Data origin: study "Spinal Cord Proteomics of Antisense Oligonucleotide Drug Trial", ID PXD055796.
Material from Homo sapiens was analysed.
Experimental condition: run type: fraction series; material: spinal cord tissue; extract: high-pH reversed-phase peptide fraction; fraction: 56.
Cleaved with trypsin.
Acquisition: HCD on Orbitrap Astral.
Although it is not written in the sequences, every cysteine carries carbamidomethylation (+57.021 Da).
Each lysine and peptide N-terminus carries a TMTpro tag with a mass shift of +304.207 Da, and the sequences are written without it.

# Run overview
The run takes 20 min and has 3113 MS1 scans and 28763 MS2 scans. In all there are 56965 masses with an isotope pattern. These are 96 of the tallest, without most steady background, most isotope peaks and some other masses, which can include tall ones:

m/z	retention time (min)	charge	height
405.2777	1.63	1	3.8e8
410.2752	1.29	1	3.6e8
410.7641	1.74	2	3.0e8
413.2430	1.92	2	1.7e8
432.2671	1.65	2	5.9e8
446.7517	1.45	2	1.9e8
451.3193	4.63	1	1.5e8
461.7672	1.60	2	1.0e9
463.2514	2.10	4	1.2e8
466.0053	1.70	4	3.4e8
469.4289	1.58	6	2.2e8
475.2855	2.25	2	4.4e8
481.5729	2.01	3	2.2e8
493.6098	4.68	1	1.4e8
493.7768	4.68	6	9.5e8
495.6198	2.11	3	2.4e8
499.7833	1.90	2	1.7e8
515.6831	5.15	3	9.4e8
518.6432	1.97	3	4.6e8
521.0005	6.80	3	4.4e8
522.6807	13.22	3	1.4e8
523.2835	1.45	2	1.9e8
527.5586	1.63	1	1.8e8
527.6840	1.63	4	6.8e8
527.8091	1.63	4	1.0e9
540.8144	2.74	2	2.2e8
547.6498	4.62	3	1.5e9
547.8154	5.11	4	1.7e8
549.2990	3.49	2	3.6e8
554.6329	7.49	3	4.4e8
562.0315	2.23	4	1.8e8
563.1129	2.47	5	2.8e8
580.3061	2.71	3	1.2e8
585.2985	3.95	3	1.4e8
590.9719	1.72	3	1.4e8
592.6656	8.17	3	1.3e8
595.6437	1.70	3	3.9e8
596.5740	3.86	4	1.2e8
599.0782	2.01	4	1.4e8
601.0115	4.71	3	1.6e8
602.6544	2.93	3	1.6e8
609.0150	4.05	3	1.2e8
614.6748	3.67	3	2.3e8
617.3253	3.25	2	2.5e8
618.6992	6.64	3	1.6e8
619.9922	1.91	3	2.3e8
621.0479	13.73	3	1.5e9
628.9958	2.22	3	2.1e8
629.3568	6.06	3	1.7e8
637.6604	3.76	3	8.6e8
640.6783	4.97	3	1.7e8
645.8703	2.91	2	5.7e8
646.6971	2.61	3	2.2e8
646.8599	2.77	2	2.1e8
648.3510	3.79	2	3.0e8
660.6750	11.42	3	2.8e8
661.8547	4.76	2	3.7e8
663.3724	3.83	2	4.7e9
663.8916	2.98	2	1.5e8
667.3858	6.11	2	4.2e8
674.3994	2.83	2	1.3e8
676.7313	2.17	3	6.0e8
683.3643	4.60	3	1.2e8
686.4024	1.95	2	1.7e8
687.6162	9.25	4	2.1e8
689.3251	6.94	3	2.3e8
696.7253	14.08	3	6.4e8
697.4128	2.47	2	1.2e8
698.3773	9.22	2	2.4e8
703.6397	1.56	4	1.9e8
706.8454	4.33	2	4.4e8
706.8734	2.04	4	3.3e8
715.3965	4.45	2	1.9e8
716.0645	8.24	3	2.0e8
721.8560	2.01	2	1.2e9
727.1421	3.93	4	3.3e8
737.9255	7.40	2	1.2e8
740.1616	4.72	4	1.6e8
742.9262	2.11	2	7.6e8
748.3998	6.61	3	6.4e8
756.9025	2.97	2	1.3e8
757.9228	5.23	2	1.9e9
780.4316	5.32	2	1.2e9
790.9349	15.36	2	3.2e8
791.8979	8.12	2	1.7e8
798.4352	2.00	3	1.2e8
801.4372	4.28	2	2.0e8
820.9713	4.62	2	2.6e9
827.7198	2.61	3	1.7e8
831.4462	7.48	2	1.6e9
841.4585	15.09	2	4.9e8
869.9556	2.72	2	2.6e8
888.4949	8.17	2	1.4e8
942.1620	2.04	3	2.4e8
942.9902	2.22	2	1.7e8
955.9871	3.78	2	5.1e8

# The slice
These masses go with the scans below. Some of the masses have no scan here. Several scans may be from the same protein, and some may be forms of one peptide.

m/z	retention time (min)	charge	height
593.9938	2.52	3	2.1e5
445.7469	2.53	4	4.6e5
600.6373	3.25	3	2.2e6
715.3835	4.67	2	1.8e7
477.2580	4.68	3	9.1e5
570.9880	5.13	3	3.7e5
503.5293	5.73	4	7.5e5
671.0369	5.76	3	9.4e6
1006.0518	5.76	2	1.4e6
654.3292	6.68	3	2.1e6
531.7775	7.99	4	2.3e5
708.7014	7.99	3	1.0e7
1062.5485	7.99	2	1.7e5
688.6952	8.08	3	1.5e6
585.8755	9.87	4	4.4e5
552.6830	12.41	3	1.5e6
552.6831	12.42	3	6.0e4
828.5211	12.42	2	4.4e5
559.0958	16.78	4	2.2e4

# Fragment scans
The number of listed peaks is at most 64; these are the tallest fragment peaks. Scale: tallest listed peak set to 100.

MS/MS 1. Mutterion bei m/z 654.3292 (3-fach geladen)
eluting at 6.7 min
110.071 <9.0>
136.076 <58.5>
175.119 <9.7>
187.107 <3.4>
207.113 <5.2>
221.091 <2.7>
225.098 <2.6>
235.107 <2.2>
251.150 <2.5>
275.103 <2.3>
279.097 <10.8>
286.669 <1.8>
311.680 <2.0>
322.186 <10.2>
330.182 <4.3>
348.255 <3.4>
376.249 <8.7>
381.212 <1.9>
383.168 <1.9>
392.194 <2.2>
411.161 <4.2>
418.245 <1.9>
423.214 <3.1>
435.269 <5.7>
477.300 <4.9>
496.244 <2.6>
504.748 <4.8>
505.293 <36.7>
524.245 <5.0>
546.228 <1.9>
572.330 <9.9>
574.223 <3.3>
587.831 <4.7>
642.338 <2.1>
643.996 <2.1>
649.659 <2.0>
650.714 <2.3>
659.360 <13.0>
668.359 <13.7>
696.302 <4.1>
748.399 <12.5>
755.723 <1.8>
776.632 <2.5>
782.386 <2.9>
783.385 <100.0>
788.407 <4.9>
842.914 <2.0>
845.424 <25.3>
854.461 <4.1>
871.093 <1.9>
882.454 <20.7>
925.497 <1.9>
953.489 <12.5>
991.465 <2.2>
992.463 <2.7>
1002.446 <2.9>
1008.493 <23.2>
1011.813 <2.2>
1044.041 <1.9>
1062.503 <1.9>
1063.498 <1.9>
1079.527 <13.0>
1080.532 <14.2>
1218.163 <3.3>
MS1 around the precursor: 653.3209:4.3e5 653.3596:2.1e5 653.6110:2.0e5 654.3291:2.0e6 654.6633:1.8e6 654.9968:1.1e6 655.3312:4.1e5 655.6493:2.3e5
Proposed peptides:
1) AEYDVAYGESHLFR	0.99
From: Collagen alpha-1(VI) chain (COL6A1, P12109)
Assigned peaks: 110.071 (imm H), 136.076 (imm Y), 175.119 (y1+), 207.113 (AY-CO internal), 221.091 (YG internal), 225.098 (SH internal), 235.107 (AY internal), 251.150 (HL internal), 279.097 (YD internal), 286.669 (y4++), 322.186 (y2+), 330.182 (y5++), 348.255 (a1+), 376.249 (b1+), 411.161 (GESH internal), 418.245 (y3-NH3+), 423.214 (y7++), 435.269 (y3+), 477.300 (a2+), 504.748 (y8++), 505.293 (b2+), 572.330 (y4+), 642.338 (y5-NH3+), 659.360 (y5+), 668.359 (b3+), 783.385 (b4+), 788.407 (y6+), 845.424 (y7+), 854.461 (a5+), 882.454 (b5+), 925.497 (a6+), 953.489 (b6+), 991.465 (y8-NH3+), 1008.493 (y8+), 1062.503 (y9-NH3+), 1063.498 (y9-NH3+ iso1), 1079.527 (y9+), 1080.532 (y9+ iso1)

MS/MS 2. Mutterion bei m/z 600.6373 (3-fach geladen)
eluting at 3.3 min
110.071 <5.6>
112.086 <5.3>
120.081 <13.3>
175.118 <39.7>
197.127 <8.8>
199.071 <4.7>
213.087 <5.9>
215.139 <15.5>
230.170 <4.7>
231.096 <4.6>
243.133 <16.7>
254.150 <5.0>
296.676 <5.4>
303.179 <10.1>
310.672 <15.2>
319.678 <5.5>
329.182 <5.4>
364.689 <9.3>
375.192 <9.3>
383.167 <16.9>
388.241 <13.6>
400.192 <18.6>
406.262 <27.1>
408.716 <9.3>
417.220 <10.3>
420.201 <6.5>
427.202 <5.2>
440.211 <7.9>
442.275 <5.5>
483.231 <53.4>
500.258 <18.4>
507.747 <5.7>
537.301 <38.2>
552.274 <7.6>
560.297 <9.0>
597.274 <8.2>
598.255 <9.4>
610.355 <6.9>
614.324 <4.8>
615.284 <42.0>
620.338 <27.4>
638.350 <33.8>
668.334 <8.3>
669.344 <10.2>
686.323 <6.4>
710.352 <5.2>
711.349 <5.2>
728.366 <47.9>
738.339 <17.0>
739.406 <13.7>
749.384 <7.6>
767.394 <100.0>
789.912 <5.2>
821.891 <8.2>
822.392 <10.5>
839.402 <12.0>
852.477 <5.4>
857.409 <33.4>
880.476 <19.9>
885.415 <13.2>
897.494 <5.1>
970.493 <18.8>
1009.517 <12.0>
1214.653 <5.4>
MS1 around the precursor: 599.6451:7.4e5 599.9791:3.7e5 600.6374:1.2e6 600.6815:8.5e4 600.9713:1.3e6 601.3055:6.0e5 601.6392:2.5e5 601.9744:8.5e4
Proposed peptides:
1) CSEGFVLAEDGRR	0.99
From: Matrilin-2 (MATN2, O00339)
Assigned peaks: 112.086 (imm R-NH3), 120.081 (imm F), 175.118 (y1+), 243.133 (y4-H2O++), 388.241 (y3+), 408.716 (y7++), 552.274 (b2+), 560.297 (y10++), 615.284 (y5-NH3+), 668.334 (y12++), 686.323 (y6-NH3+), 738.339 (b4+), 857.409 (a5+), 885.415 (b5+), 897.494 (y8-H2O+)

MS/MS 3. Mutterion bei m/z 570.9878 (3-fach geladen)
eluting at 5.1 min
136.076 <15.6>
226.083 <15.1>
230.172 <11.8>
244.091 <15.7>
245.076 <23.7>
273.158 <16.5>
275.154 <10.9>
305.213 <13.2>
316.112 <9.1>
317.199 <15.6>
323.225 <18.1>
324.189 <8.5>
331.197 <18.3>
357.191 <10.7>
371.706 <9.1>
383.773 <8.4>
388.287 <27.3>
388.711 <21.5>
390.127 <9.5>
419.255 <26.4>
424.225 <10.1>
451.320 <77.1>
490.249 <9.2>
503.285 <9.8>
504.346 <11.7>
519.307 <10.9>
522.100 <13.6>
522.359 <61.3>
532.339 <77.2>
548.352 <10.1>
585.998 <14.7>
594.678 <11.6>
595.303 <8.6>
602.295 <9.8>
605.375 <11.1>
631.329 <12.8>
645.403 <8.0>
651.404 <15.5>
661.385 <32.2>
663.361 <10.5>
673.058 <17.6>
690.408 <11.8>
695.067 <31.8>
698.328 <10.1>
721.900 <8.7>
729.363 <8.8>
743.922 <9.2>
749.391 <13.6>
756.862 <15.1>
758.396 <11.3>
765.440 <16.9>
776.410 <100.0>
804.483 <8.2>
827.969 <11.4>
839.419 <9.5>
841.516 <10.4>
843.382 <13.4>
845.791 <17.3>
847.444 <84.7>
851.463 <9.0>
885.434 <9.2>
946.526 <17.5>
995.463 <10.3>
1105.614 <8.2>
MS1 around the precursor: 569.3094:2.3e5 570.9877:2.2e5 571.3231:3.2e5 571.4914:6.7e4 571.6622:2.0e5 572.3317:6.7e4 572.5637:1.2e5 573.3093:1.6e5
Proposed peptides:
1) GGLEDAVNEAK	0.99
From: Collagen alpha-1(VI) chain (COL6A1, P12109)
Assigned peaks: 226.083 (NE-H2O internal), 244.091 (NE internal), 245.076 (ED internal), 305.213 (cleaved tag), 316.112 (EDA internal), 317.199 (y3-H2O++), 419.255 (b2+), 451.320 (y1+), 504.346 (a3+), 522.359 (y2+), 532.339 (b3+), 651.404 (y3+), 661.385 (b4+), 758.396 (b5-H2O+), 765.440 (y4+), 776.410 (b5+), 847.444 (b6+), 946.526 (b7+)

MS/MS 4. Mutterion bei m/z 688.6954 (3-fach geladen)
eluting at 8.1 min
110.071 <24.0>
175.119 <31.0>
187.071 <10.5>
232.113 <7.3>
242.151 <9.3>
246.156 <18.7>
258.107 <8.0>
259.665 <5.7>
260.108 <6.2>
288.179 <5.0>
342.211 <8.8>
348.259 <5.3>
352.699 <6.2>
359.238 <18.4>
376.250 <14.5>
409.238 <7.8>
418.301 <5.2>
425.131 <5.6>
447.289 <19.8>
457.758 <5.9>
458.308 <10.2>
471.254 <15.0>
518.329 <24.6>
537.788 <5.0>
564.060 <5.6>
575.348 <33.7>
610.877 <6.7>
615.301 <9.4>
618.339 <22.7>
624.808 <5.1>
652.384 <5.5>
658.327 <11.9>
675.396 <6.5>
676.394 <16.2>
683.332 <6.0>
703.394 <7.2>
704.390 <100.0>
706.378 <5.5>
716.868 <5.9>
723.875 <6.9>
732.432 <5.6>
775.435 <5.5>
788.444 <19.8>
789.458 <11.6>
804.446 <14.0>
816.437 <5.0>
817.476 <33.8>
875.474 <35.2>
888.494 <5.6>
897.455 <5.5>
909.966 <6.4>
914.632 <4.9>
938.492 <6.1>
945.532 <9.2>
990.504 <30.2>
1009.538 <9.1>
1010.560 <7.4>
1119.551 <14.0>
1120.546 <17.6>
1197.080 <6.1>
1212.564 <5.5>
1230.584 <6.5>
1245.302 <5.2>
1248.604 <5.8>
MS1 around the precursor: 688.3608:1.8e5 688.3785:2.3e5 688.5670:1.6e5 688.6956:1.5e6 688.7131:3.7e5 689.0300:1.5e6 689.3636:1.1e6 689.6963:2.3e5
Proposed peptides:
1) AAAGELQEDSGLCVLAR	0.99
From: EF-hand domain-containing protein D2 (EFHD2, Q96C19)
Assigned peaks: 175.119 (y1+), 187.071 (GE internal), 232.113 (CV-CO internal), 242.151 (LQ internal), 246.156 (y2+), 258.107 (QE internal), 260.108 (CV internal), 342.211 (y3-NH3+), 348.259 (a1+), 359.238 (y3+), 376.250 (b1+), 447.289 (b2+), 458.308 (y4+), 518.329 (b3+), 575.348 (b4+), 615.301 (y11-H2O++), 618.339 (y5+), 676.394 (a5+), 704.390 (b5+), 788.444 (y7+), 817.476 (b6+), 875.474 (y8+), 945.532 (b7+), 990.504 (y9+), 1119.551 (y10+), 1120.546 (y10+ iso1), 1230.584 (y11-NH3+)

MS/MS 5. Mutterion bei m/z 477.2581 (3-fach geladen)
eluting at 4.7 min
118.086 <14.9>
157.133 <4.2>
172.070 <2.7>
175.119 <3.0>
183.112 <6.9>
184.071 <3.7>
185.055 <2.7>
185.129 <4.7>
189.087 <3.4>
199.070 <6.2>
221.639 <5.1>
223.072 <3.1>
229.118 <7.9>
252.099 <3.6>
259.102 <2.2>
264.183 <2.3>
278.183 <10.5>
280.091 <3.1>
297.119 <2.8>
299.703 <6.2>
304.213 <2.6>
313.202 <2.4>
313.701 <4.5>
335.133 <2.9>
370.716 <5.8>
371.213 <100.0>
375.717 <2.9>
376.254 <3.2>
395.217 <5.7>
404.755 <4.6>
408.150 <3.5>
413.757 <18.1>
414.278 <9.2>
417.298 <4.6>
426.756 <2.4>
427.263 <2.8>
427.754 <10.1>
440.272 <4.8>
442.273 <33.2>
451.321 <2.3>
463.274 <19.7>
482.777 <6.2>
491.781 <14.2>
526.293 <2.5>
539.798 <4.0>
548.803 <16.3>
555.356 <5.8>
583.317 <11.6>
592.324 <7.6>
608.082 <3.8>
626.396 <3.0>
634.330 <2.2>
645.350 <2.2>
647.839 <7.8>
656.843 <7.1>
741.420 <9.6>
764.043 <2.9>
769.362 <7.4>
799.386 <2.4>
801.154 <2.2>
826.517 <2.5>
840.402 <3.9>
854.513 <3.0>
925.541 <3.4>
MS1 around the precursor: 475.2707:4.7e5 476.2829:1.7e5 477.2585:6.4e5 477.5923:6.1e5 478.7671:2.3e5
Proposed peptides:
1) HIADLAGNSEV	0.99
From: Alpha-enolase (ENO1, P06733)
Assigned peaks: 118.086 (y1+), 157.133 (IA-CO internal), 172.070 (GN internal), 185.129 (IA internal), 221.639 (b1++), 229.118 (y2-H2O+), 259.102 (GNS internal), 278.183 (b2++), 313.701 (b3++), 371.213 (b4++), 414.278 (a1+), 427.754 (b5++), 442.273 (b1+), 463.274 (b6++), 482.777 (b7-H2O++), 491.781 (b7++), 539.798 (b8-H2O++), 548.803 (b8++), 555.356 (b2+), 583.317 (b9-H2O++), 592.324 (b9++), 626.396 (b3+), 647.839 (b10-H2O++), 656.843 (b10++), 741.420 (b4+), 854.513 (b5+), 925.541 (b6+)

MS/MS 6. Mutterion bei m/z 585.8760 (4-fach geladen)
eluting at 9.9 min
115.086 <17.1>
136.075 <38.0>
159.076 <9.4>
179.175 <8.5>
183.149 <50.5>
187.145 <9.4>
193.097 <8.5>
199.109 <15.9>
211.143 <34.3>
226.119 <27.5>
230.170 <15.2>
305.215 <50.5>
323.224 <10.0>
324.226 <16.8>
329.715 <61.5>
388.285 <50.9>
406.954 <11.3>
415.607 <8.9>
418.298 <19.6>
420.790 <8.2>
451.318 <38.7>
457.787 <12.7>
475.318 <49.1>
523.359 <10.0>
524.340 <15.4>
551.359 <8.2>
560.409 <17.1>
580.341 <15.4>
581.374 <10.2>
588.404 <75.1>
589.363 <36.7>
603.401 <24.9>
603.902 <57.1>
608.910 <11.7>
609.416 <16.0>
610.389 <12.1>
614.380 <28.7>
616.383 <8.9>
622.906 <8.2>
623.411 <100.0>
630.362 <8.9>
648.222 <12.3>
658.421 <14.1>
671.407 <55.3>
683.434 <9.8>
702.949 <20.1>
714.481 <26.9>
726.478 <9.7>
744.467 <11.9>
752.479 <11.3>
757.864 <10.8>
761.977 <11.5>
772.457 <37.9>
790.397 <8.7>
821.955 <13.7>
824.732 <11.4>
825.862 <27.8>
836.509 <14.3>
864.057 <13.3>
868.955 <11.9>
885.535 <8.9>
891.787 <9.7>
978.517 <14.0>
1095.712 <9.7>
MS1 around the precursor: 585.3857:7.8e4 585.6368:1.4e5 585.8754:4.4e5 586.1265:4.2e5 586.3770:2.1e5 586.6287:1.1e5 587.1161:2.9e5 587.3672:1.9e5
Proposed peptides:
1) LGIPQKPIITGYK	0.99
From: Cell adhesion molecule 3 (CADM3, Q8N126)
Assigned peaks: 136.075 (imm Y), 305.215 (cleaved tag), 324.226 (PII internal), 418.298 (b1+), 451.318 (y1+), 475.318 (b2+), 560.409 (a3+), 581.374 (p-H2O++++), 588.404 (b3+), 614.380 (y2+), 623.411 (b6++), 658.421 (PQK internal), 671.407 (y3+), 772.457 (y4+), 864.057 (b11++), 885.535 (y5+)

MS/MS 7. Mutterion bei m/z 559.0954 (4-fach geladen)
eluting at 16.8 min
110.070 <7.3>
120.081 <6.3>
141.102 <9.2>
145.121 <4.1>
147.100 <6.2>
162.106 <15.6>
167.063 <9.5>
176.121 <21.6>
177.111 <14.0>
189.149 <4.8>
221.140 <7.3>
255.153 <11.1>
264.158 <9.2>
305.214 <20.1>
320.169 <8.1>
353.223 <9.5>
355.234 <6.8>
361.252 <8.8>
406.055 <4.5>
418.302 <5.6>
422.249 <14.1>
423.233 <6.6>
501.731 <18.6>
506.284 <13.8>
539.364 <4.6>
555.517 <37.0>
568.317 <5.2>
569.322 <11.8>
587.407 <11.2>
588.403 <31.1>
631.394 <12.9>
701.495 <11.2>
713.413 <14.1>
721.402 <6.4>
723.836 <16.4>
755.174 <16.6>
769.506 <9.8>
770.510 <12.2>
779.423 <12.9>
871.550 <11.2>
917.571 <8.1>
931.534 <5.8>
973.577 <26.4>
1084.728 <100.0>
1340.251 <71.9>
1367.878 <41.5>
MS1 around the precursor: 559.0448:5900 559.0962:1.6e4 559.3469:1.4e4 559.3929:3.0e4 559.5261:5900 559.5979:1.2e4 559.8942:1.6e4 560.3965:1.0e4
Proposed peptides:
1) LVALSEPALALLGLGAPPAR	0.90
From: Protein adenylyltransferase SelO, mitochondrial (SELENOO, Q9BVL4)
Assigned peaks: 305.214 (cleaved tag), 418.302 (b1+), 588.403 (b3+), 701.495 (b4+), 721.402 (y8-NH3+), 770.510 (b5-H2O+), 917.571 (b6+)

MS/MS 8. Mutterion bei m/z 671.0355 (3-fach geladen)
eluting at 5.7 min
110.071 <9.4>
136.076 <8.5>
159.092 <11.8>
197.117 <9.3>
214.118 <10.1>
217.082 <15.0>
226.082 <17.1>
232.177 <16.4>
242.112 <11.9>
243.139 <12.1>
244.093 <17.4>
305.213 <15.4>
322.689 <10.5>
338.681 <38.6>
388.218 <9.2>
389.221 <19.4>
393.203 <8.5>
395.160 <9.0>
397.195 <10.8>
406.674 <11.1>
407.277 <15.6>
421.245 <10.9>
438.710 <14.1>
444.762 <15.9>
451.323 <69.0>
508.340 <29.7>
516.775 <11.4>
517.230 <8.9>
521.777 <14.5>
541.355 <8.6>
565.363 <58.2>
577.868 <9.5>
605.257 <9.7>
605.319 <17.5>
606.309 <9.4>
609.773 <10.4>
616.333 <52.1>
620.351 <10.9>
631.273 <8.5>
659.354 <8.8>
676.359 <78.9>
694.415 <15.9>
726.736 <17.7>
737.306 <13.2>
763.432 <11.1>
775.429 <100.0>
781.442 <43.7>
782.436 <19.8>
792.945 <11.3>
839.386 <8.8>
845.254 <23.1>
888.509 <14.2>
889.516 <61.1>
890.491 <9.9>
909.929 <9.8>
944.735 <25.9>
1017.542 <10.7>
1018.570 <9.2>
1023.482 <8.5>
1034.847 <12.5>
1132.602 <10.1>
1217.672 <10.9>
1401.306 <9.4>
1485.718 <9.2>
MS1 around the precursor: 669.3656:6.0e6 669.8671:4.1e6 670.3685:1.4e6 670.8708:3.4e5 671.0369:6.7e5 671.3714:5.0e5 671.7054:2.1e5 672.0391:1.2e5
Proposed peptides:
1) DGQAVLENVSEGGK	0.99
From: N-acylglucosamine 2-epimerase (RENBP, P51606)
Assigned peaks: 226.082 (EGG-H2O internal), 244.093 (EGG internal), 305.213 (cleaved tag), 451.323 (y1+), 508.340 (y2+), 565.363 (y3+), 605.319 (b3+), 676.359 (b4+), 694.415 (y4+), 763.432 (y5-H2O+), 775.429 (b5+), 781.442 (y5+), 888.509 (b6+), 1017.542 (b7+)

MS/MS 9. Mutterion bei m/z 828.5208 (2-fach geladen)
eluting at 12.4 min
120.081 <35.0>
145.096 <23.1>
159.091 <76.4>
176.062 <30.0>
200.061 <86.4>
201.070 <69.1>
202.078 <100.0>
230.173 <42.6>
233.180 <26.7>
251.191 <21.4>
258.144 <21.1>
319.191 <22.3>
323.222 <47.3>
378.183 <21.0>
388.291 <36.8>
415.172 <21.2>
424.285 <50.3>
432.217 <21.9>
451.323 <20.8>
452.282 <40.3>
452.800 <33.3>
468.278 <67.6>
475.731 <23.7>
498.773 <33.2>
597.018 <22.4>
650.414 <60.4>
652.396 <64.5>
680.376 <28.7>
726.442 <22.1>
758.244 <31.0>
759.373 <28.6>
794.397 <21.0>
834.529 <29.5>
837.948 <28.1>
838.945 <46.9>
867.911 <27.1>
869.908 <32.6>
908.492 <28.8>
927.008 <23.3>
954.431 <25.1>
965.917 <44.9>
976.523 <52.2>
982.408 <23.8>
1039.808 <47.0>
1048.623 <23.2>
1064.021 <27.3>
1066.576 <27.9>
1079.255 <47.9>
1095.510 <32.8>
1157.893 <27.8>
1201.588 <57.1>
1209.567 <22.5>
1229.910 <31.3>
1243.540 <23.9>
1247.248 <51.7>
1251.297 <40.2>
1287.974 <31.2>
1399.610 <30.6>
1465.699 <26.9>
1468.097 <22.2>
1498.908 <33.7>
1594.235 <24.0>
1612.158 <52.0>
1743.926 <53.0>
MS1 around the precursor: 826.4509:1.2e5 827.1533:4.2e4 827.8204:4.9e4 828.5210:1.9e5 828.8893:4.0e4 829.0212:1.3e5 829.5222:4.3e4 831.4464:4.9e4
Proposed peptides:
1) FLSAVLAAQK	0.90
From: Inositol polyphosphate 5-phosphatase OCRL (OCRL, Q01968)
Assigned peaks: 120.081 (imm F), 424.285 (a1+), 451.323 (y1+), 452.282 (b1+), 650.414 (y3+), 652.396 (b3+), 834.529 (y5+)

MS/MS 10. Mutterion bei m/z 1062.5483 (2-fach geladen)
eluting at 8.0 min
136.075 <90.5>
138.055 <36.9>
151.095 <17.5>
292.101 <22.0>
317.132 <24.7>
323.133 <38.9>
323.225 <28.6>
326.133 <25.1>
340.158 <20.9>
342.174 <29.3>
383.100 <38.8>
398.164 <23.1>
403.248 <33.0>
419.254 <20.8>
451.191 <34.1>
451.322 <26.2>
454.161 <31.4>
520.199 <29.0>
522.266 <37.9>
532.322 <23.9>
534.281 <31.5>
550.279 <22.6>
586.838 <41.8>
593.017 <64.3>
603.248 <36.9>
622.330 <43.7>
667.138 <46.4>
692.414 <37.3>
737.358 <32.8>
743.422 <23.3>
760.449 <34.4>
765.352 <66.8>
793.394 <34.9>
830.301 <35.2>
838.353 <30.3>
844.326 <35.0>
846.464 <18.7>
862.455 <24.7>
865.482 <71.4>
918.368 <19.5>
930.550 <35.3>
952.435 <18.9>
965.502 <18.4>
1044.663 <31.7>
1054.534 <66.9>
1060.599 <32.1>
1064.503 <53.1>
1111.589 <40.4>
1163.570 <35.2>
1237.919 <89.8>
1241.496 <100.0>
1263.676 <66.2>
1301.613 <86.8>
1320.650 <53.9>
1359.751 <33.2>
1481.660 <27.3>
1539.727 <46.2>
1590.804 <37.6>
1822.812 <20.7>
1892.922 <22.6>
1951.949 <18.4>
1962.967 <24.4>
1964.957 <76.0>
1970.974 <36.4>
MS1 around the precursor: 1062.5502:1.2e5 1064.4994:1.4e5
Proposed peptides:
1) NDSLAGVVIADNEYPSR	0.90
From: Synaptobrevin homolog YKT6 (YKT6, O15498)
Assigned peaks: 136.075 (imm Y), 342.174 (y3-NH3+), 419.254 (b1+), 522.266 (y4+), 534.281 (b2+), 765.352 (y6+), 862.455 (b6+), 1060.599 (b8+), 1064.503 (y9+), 1163.570 (y10+), 1359.751 (b11+), 1590.804 (y15+)

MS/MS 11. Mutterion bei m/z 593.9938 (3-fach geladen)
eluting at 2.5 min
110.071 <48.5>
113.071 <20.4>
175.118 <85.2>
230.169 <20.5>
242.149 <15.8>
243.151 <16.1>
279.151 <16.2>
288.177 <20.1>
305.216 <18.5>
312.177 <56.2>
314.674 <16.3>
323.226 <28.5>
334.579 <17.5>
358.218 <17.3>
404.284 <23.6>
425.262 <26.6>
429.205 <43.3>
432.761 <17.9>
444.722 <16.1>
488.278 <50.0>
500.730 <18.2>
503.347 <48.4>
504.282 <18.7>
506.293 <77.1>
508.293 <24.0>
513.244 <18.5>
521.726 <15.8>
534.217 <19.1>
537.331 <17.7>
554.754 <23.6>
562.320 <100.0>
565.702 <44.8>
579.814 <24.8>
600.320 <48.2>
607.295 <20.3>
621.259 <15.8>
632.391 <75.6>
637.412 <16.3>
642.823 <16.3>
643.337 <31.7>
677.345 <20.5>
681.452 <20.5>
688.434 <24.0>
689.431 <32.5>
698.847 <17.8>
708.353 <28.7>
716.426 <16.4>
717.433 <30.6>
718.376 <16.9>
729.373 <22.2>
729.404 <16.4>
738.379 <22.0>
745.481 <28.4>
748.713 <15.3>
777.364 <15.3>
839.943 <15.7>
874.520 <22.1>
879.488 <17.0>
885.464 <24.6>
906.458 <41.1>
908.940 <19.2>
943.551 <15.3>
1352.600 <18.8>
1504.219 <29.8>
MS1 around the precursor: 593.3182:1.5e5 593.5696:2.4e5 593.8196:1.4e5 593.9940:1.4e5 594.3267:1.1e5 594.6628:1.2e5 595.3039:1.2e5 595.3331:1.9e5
Proposed peptides:
1) VVELETQDHIHR	0.99
From: EVI5-like protein (EVI5L, Q96CN4)
Assigned peaks: 110.071 (imm H), 175.118 (y1+), 305.216 (cleaved tag), 312.177 (y2+), 404.284 (b1+), 425.262 (y3+), 444.722 (y7-H2O++), 503.347 (b2+), 562.320 (y4+), 632.391 (b3+), 677.345 (y5+), 745.481 (b4+), 874.520 (b5+), 906.458 (y7+)

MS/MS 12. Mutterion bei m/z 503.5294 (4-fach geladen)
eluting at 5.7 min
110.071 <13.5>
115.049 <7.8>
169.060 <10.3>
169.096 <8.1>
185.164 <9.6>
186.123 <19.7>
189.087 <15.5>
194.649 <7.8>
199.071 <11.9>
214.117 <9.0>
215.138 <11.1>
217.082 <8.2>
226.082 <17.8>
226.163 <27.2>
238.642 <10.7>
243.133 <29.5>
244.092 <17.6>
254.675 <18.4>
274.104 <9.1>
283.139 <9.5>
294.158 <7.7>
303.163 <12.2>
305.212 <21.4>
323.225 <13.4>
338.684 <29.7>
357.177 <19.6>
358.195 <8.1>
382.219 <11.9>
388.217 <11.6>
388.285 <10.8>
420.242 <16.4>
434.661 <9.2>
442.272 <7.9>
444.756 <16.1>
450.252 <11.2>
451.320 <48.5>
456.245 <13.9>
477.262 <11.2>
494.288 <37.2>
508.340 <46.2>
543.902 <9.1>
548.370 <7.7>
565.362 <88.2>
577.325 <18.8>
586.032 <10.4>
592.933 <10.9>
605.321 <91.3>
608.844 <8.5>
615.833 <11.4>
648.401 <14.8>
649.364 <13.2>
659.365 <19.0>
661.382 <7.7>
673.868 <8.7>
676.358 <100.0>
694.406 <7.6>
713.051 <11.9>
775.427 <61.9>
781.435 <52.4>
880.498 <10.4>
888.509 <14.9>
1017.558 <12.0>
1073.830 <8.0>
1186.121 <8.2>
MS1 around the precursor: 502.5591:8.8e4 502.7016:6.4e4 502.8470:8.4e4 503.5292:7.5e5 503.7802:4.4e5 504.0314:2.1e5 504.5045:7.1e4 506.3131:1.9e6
Same neutral mass as scan 8, at another charge and at about the same time. Recurring here: scan 8's b5+, b6+, b7+, y1+, y2+, y3+, y4+ and y5+.
Proposed peptides:
1) DGQAVLENVSEGGK	0.99
From: N-acylglucosamine 2-epimerase (RENBP, P51606)
Assigned peaks: 115.049 (GG internal), 186.123 (NV-CO internal), 189.087 (SE-CO internal), 199.071 (SE-H2O internal), 214.117 (NV internal), 215.138 (LE-CO internal), 217.082 (SE internal), 226.082 (EN-H2O internal), 226.163 (y1++), 243.133 (LE internal), 244.092 (EN internal), 254.675 (y2++), 274.104 (SEG internal), 305.212 (cleaved tag), 357.177 (LEN internal), 382.219 (y5-H2O++), 420.242 (b1+), 451.320 (y1+), 456.245 (VLEN internal), 477.262 (b2+), 508.340 (y2+), 565.362 (y3+), 577.325 (a3+), 605.321 (b3+), 659.365 (y10-H2O++), 676.358 (b4+), 694.406 (y4+), 775.427 (b5+), 781.435 (y5+), 880.498 (y6+), 888.509 (b6+), 1017.558 (b7+)

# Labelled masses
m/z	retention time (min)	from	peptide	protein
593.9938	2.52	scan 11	VVELETQDHIHR	EVI5L
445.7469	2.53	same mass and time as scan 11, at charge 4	VVELETQDHIHR	EVI5L
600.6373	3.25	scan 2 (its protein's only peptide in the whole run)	CSEGFVLAEDGRR	MATN2 (rests on one peptide)
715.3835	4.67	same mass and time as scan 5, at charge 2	HIADLAGNSEV	ENO1
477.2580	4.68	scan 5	HIADLAGNSEV	ENO1
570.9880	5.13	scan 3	GGLEDAVNEAK	COL6A1
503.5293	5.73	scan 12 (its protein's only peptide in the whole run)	DGQAVLENVSEGGK	RENBP (rests on one peptide)
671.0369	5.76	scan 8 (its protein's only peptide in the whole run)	DGQAVLENVSEGGK	RENBP (rests on one peptide)
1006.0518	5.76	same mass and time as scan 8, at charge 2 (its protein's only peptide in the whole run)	DGQAVLENVSEGGK	RENBP (rests on one peptide)
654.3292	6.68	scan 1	AEYDVAYGESHLFR	COL6A1
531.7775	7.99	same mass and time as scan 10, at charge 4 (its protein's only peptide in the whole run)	NDSLAGVVIADNEYPSR	YKT6 (rests on one peptide)
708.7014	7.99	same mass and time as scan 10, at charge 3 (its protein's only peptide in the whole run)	NDSLAGVVIADNEYPSR	YKT6 (rests on one peptide)
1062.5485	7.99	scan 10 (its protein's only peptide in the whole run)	NDSLAGVVIADNEYPSR	YKT6 (rests on one peptide)
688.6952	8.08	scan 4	AAAGELQEDSGLCVLAR	EFHD2
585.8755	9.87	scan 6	LGIPQKPIITGYK	CADM3
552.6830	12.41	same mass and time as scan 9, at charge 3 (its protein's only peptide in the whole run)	FLSAVLAAQK	OCRL (rests on one peptide)
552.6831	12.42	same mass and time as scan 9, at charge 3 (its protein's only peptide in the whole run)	FLSAVLAAQK	OCRL (rests on one peptide)
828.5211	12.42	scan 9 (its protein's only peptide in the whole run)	FLSAVLAAQK	OCRL (rests on one peptide)
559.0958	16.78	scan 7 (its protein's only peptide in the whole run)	LVALSEPALALLGLGAPPAR	SELENOO (rests on one peptide)

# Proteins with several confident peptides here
- Scans 1 and 3: 2 peptides of Collagen alpha-1(VI) chain (COL6A1, P12109). These scans cover residues 170-180 and 992-1005 of its 1028 residues.